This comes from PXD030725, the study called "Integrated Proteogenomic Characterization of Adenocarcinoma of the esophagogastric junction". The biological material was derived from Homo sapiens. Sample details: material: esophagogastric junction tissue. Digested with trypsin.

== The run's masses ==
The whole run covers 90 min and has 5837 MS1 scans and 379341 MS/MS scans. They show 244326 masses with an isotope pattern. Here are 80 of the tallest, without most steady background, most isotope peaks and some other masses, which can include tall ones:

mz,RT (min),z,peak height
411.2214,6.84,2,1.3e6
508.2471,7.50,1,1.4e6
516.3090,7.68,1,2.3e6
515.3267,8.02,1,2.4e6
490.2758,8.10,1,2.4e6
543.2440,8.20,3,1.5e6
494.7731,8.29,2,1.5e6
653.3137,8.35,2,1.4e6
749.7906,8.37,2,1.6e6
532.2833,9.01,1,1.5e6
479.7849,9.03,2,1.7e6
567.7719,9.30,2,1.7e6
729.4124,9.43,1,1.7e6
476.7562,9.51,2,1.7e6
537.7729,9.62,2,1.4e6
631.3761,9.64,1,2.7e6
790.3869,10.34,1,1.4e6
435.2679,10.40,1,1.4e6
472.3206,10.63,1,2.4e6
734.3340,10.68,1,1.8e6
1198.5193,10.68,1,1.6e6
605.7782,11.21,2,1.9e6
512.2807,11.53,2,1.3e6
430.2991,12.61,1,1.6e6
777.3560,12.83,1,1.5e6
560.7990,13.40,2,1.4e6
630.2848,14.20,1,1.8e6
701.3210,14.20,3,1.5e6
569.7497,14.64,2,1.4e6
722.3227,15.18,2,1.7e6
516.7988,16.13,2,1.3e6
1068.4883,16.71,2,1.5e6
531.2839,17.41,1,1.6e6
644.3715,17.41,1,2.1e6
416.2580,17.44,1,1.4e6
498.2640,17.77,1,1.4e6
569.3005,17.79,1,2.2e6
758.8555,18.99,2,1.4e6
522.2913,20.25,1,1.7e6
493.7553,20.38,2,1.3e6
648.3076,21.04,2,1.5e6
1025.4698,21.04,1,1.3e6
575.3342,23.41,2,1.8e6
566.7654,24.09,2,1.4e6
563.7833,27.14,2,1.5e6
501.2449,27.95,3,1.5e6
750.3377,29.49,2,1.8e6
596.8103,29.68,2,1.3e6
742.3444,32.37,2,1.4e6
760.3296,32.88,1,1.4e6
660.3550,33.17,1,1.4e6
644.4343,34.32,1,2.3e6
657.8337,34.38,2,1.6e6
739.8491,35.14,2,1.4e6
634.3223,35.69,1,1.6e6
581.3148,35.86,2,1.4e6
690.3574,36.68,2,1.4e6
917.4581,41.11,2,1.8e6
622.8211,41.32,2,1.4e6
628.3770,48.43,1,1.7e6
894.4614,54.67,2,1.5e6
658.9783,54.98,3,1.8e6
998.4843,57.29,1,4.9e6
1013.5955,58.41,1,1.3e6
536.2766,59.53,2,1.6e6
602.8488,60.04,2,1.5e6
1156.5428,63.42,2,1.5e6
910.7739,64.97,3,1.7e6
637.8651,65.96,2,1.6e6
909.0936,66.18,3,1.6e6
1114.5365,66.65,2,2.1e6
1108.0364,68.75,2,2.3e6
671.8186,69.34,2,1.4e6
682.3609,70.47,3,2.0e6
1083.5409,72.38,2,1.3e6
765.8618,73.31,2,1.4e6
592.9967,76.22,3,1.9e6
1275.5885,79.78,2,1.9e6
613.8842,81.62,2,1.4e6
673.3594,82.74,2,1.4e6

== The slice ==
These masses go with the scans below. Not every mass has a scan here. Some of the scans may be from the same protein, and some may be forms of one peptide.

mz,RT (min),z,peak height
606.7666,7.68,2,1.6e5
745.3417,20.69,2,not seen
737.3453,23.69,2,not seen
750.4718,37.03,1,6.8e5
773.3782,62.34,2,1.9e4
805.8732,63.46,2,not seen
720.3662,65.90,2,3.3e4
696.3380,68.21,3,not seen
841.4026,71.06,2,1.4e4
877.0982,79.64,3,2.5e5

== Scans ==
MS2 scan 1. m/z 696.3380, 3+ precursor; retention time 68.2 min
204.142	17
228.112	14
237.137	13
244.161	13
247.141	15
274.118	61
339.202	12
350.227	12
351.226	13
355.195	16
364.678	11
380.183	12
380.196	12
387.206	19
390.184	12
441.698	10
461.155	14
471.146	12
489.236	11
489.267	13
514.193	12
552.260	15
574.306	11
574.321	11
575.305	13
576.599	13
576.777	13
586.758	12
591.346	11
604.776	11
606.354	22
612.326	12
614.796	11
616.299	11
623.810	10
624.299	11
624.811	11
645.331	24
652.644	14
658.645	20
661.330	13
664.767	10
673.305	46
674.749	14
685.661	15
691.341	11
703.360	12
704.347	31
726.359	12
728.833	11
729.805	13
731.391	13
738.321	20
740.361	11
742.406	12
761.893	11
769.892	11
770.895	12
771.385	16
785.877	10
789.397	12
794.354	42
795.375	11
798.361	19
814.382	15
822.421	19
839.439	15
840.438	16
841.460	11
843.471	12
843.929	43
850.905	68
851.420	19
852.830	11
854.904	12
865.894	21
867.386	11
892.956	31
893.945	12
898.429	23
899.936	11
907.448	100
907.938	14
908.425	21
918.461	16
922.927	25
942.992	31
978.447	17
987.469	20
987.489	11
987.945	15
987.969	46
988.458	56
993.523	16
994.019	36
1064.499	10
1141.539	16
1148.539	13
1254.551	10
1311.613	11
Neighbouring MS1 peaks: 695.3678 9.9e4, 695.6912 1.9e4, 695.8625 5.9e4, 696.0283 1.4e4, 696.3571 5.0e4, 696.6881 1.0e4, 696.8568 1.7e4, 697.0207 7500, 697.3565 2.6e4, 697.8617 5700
Ranked matches:
* IC[Carbamidomethyl]LLLEHLC[Carbamidomethyl]HYFDEPK (0.99)
Protein: Ribonuclease P protein subunit p40 (RPP40, O75818)
Peak identities: y2 244.161 | y6 798.361 | y9++ 604.776 | y10++ 673.305 | y12++ 794.354 | y13++ 850.905 | y14++ 907.448 | y15++ 987.469 | y15+++ 658.645 | b2 274.118 | b3 387.206 | b6 742.406 | b10++ 645.331 | y3-H2O 355.195 | y11-H2O++ 728.833 | y14-H2O++ 898.429 | y15-H2O++ 978.447 | internal C[Carbamidomethyl]HY 461.155 | y15++ isotope 987.969

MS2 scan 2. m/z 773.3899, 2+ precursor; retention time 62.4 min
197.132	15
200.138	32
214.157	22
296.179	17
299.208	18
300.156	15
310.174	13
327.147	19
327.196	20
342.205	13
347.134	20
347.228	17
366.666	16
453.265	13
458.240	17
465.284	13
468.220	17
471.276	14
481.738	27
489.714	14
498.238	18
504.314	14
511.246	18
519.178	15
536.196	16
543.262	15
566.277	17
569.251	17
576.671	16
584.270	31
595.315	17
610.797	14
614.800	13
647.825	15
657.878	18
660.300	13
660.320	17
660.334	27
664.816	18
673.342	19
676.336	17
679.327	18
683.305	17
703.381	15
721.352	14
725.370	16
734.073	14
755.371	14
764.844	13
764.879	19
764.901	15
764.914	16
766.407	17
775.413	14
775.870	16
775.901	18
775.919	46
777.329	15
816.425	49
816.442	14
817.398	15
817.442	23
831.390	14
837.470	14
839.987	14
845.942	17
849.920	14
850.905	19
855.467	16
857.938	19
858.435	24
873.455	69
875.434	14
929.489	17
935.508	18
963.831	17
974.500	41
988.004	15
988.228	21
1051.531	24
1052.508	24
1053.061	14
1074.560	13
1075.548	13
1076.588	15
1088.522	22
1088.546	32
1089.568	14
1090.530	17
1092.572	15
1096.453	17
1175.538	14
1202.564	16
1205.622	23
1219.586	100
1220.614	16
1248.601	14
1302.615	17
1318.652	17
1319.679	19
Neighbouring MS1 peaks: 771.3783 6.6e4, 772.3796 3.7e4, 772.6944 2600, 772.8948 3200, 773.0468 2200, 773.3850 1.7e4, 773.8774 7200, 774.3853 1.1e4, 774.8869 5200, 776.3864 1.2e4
Ranked matches:
* NLVMNTGPYYFVK (0.99)
Protein: Ribonuclease P protein subunit p40 (RPP40, O75818)
Peak identities: y6 816.425 | y7 873.455 | y8 974.500 | y9 1088.546 | y10 1219.586 | y11 1318.652 | b4 458.240 | b6 673.342 | y10-NH3 1202.564 | b3-NH3 310.174 | a2 200.138 | a3 299.208 | parent-NH3++ 764.879

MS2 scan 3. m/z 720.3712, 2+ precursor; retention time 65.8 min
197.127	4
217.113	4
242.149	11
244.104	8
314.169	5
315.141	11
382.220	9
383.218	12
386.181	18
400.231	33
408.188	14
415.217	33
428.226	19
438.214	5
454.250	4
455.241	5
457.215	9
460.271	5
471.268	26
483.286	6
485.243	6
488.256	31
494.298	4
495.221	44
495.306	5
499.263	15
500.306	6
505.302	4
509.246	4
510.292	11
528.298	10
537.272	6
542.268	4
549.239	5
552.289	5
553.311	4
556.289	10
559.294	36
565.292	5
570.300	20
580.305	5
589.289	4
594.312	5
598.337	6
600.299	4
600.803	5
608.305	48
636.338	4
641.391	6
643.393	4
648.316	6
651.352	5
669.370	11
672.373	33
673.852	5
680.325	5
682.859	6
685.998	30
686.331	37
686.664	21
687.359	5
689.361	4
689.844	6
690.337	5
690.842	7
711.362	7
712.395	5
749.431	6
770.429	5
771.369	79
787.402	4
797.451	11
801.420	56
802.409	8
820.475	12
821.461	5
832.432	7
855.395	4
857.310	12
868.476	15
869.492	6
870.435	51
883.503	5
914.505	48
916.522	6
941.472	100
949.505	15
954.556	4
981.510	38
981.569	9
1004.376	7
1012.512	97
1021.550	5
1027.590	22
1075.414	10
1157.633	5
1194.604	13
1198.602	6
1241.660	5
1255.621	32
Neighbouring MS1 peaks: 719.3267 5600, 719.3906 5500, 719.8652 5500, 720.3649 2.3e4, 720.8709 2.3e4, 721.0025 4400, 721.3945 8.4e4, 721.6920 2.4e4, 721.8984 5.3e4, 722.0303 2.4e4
Ranked matches:
* ALGWAAVYLSTC[Carbamidomethyl]K (0.99)
Protein: Tapasin (TAPBP, O15533)
Peak identities: y3 408.188 | y4 495.221 | y5 608.305 | y6 771.369 | y7 870.435 | y8 941.472 | y9 1012.512 | b3 242.149 | b4 428.226 | b5 499.263 | b6 570.300 | b7 669.370 | b8 832.432 | b6-H2O 552.289 | b7-H2O 651.352 | a4 400.231 | a5 471.268 | parent-H2O++ 711.362 | internal GWA 315.141 | internal GWAA 386.181

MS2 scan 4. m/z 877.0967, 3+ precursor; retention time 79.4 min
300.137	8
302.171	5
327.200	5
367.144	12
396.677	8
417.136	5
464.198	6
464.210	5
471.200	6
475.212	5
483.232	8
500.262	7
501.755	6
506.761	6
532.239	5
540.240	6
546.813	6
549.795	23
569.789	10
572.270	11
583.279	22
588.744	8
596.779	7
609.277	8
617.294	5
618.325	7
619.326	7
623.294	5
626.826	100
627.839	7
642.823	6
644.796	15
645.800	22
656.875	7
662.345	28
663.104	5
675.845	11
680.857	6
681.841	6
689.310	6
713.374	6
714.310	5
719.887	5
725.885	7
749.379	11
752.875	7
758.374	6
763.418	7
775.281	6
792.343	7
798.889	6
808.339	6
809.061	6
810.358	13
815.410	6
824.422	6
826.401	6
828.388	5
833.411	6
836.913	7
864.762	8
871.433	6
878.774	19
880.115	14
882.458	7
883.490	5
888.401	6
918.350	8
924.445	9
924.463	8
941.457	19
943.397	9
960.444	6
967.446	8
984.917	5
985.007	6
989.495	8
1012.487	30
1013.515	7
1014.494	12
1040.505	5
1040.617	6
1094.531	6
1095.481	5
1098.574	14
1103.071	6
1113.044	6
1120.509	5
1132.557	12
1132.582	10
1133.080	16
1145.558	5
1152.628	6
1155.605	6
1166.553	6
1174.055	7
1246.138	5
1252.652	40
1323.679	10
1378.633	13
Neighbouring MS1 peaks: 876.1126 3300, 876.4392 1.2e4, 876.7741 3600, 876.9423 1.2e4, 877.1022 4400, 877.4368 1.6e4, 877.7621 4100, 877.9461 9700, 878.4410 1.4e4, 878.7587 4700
Ranked matches:
* AYMPPTSEAASSLAPGPPPFGLEWR (0.90)
Protein: Tapasin (TAPBP, O15533)
Peak identities: y4++ 302.171 | y9 1098.574 | y9++ 549.795 | y10 1155.605 | y11 1252.652 | y11++ 626.826 | y12 1323.679 | y12++ 662.345 | y19++ 985.007 | y22++ 1132.582 | y10-NH3++ 569.789 | y11-NH3++ 618.325 | parent-NH3+++ 871.433 | internal PPTSEA 583.279 | y22++ isotope 1133.080

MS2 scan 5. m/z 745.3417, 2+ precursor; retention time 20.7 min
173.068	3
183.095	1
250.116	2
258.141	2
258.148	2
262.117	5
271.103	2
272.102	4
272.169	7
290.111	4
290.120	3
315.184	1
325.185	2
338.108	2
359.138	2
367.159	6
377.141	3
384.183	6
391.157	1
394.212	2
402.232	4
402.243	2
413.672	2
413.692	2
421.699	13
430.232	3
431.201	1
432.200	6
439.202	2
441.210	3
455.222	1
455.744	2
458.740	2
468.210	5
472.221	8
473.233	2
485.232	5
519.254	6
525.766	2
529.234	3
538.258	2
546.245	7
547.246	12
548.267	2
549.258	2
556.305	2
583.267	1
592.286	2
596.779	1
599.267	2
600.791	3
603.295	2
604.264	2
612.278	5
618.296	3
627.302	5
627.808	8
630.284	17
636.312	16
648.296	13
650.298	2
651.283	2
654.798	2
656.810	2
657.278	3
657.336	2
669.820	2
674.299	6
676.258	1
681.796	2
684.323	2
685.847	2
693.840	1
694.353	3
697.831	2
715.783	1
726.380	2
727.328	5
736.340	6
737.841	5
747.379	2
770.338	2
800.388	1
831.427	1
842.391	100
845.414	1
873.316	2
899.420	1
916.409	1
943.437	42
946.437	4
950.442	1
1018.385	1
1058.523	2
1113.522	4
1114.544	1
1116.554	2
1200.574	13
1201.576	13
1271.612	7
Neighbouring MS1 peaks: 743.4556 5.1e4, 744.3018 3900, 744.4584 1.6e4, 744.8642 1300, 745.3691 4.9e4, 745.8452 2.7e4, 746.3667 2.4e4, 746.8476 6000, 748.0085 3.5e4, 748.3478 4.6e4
Ranked matches:
* W[Dioxidation]ASGLTPAQNC[Carbamidomethyl]PR (0.90)
Protein: Tapasin (TAPBP, O15533)
Peak identities: y2 272.169 | y3 432.200 | y4 546.245 | y5 674.299 | y7 842.391 | y7++ 421.699 | y8 943.437 | y8++ 472.221 | y11 1200.574 | y11++ 600.791 | y12 1271.612 | y12++ 636.312 | b2 290.111 | b3 377.141 | b5 547.246 | b6 648.296 | y5-NH3 657.278 | y10-H2O++ 548.267 | y11-NH3++ 592.286 | y12-H2O++ 627.302 | b2-H2O 272.102 | b3-H2O 359.138 | b5-H2O 529.234 | b6-H2O 630.284 | b7-H2O 727.328 | a2 262.117 | a5 519.254 | parent-H2O++ 736.340 | y11 isotope 1201.576

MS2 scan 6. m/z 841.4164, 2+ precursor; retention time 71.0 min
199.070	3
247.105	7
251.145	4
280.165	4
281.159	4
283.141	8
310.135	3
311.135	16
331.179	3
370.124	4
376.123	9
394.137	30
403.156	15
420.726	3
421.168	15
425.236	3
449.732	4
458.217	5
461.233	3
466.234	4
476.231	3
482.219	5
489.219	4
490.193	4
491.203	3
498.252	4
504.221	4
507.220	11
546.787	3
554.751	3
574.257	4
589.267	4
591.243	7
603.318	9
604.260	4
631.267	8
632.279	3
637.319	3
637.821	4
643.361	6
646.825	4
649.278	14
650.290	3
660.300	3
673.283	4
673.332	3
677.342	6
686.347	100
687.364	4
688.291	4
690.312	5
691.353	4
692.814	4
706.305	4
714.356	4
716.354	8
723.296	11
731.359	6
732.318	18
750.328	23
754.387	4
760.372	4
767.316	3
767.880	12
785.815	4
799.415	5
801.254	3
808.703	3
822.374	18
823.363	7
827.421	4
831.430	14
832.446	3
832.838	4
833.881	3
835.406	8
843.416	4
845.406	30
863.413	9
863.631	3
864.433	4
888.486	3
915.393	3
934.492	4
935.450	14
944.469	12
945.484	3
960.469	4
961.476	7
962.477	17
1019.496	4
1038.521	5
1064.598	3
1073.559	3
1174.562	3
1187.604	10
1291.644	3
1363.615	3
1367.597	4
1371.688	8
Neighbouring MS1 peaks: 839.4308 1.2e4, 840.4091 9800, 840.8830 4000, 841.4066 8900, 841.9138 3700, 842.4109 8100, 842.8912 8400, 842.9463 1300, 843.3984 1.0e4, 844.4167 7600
Ranked matches:
* FYPSGGLEVEWELR (0.99)
Protein: Tapasin (TAPBP, O15533)
Peak identities: y4 603.318 | y6 831.430 | y7 960.469 | y8 1073.559 | y10 1187.604 | y11++ 637.821 | y12 1371.688 | y12++ 686.347 | y13++ 767.880 | b2 311.135 | y5-H2O 714.356 | y12-H2O++ 677.342 | a2 283.141

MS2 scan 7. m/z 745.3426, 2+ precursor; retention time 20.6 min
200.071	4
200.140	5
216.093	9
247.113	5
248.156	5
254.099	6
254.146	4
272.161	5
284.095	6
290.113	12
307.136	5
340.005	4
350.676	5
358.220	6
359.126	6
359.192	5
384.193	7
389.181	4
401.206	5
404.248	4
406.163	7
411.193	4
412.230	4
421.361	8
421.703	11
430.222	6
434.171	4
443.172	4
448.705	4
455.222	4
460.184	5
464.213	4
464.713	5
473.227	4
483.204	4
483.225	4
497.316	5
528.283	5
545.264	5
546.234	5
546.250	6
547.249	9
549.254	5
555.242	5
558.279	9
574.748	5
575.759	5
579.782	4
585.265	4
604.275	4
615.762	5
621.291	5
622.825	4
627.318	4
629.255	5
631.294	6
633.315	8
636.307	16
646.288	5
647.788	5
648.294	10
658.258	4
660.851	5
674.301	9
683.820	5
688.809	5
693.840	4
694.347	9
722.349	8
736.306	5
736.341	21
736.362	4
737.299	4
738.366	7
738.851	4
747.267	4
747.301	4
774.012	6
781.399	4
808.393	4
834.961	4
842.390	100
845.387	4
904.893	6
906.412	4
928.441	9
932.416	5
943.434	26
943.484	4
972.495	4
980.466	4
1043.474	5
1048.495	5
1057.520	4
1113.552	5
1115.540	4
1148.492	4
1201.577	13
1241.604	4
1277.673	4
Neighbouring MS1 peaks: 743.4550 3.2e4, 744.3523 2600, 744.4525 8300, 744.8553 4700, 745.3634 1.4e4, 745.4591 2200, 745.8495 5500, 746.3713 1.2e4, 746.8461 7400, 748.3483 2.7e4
The same precursor as scan 5 and at about the same time. Shared peaks include that scan's b5, b6, y4, y5, y7, y7++, y8 and y12++.
Ranked matches:
* W[Dioxidation]ASGLTPAQNC[Carbamidomethyl]PR (0.90)
Protein: Tapasin (TAPBP, O15533)
Peak identities: y4 546.250 | y5 674.301 | y7 842.390 | y7++ 421.703 | y8 943.434 | y10 1113.552 | y12++ 636.307 | b2 290.113 | b4 434.171 | b5 547.249 | b6 648.294 | y12-H2O++ 627.318 | parent-H2O++ 736.341 | internal GLT 272.161 | internal SGLT 359.192

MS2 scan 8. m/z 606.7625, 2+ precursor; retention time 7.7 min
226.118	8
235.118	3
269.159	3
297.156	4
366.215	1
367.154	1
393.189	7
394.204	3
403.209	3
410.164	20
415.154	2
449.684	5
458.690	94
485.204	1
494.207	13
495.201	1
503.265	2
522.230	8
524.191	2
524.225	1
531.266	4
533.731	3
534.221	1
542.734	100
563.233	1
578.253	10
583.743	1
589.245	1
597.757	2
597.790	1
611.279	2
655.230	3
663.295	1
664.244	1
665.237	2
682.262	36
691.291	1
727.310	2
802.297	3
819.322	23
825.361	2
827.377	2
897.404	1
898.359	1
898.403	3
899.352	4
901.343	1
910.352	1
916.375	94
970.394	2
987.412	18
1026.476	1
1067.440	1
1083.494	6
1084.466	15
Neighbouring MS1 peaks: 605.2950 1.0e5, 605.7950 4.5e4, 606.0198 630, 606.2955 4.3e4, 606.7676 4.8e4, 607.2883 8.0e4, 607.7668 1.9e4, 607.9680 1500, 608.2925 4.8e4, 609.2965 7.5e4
Ranked matches:
* GAPAPHC[Carbamidomethyl]EMSR (0.99)
Protein: Tapasin (TAPBP, O15533)
Peak identities: y3 393.189 | y4 522.230 | y5 682.262 | y6 819.322 | y6++ 410.164 | y7 916.375 | y7++ 458.690 | y8 987.412 | y8++ 494.207 | y9 1084.466 | y9++ 542.734 | y10++ 578.253 | b3 226.118 | b4 297.156 | b5 394.204 | b6 531.266 | b7 691.291 | y5-H2O 664.244 | y5-NH3 665.237 | y6-NH3 802.297 | y7-H2O 898.359 | y7-NH3 899.352 | y7-H2O++ 449.684 | y8-NH3 970.394 | y8-H2O++ 485.204 | y9-NH3 1067.440 | y9-H2O++ 533.731 | y9-NH3++ 534.221 | a4 269.159 | a5 366.215 | parent-H2O++ 597.757 | internal PH 235.118 | internal PAPH 403.209 | internal PHC[Carbamidomethyl]E 524.191 | internal PHC[Carbamidomethyl]EM 655.230

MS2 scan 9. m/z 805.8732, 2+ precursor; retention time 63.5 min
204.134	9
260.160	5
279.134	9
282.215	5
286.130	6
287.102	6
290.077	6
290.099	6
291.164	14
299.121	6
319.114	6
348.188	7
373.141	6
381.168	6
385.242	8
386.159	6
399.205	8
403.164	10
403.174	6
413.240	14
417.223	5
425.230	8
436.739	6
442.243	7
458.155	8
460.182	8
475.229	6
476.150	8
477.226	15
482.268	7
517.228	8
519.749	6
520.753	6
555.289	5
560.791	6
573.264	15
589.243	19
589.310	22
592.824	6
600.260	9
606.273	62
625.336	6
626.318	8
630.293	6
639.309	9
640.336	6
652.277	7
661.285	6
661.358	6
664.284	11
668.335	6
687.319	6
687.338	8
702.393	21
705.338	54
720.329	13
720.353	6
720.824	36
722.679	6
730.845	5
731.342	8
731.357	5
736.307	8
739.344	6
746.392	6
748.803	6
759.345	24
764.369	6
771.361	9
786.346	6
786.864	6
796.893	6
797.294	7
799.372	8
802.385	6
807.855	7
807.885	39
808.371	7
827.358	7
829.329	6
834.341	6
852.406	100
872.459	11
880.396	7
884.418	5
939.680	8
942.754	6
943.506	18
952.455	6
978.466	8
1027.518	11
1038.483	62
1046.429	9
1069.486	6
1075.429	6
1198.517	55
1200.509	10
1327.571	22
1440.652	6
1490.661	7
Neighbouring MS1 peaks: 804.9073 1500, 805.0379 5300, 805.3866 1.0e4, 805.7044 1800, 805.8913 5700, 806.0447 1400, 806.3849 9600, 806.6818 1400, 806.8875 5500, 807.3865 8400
Ranked matches:
* AVIEC[Carbamidomethyl]WFVEDASGK (0.99)
Protein: Tapasin (TAPBP, O15533)
Peak identities: y2 204.134 | y3 291.164 | y5 477.226 | y6 606.273 | y7 705.338 | y8 852.406 | y9 1038.483 | y9++ 519.749 | y10 1198.517 | y11 1327.571 | y11++ 664.284 | y12 1440.652 | y12++ 720.824 | b4 413.240 | b5 573.264 | b6 759.345 | y6-NH3 589.243 | y7-H2O 687.338 | a4 385.242 | a6 731.357 | internal EC[Carbamidomethyl] 290.077 | internal IEC[Carbamidomethyl] 403.164

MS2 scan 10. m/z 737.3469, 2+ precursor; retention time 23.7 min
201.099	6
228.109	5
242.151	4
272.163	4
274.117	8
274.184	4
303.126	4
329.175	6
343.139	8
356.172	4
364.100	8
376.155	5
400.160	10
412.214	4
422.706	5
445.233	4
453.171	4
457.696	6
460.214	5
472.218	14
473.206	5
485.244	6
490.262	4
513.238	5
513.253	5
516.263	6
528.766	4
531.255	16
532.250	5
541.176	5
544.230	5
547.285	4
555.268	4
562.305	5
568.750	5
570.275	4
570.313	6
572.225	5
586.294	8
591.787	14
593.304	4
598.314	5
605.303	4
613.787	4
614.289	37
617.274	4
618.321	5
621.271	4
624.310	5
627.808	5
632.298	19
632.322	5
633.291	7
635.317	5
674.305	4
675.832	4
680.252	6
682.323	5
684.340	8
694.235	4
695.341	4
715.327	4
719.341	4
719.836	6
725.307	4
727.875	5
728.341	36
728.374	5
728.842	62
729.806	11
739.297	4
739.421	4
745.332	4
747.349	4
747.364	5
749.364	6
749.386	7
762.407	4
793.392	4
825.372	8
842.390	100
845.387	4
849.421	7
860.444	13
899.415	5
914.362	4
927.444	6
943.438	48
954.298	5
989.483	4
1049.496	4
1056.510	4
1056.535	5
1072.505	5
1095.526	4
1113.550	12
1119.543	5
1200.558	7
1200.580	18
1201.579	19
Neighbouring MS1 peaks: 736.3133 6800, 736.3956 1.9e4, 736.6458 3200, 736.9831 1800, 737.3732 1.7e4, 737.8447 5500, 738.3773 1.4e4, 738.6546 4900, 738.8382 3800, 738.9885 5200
Against scan 5, the neutral mass is about 15.99 Da lighter. Recurring here: that scan's y5, y7, y8, y8++ and y11. Moved by the same mass: that scan's b2 to 274.117, b5 to 531.255, b6 to 632.298.
Ranked matches:
* W[Oxidation]ASGLTPAQNC[Carbamidomethyl]PR (0.75)
Protein: Tapasin (TAPBP, O15533), if the peptide is right
Peak identities: y5 674.305 | y6 745.332 | y7 842.390 | y8 943.438 | y8++ 472.218 | y9 1056.535 | y9++ 528.766 | y10 1113.550 | y11 1200.580 | b2 274.117 | b5 531.255 | b6 632.298 | y7-NH3 825.372 | y10-H2O 1095.526 | y11-H2O++ 591.787 | y12-NH3++ 627.808 | b3-H2O 343.139 | b4-H2O 400.160 | b5-H2O 513.253 | b6-H2O 614.289 | parent-H2O++ 728.341 | parent-NH3++ 728.842 | y11 isotope 1201.579

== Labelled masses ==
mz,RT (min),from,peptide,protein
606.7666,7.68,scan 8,GAPAPHC[Carbamidomethyl]EMSR,TAPBP
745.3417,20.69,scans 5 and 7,W[Dioxidation]ASGLTPAQNC[Carbamidomethyl]PR,TAPBP
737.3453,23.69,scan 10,W[Oxidation]ASGLTPAQNC[Carbamidomethyl]PR (uncertain),"TAPBP, if the peptide is right"
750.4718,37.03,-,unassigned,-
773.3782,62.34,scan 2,NLVMNTGPYYFVK,RPP40
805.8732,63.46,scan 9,AVIEC[Carbamidomethyl]WFVEDASGK,TAPBP
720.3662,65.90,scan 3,ALGWAAVYLSTC[Carbamidomethyl]K,TAPBP
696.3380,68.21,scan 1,IC[Carbamidomethyl]LLLEHLC[Carbamidomethyl]HYFDEPK,RPP40
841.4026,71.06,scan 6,FYPSGGLEVEWELR,TAPBP
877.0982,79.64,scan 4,AYMPPTSEAASSLAPGPPPFGLEWR,TAPBP

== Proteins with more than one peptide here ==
- Scans 1 and 2: 2 peptides of Ribonuclease P protein subunit p40 (RPP40, O75818). These scans cover residues 58-70 and 290-305 of its 363 residues.
- Scans 3, 4, 5, 6, 7, 8 and 9: 6 peptides of Tapasin (TAPBP, O15533). These scans cover residues 23-36, 85-95, 105-117, 183-207, 320-333 and 429-441 of its 448 residues. Scan 10 may belong here too.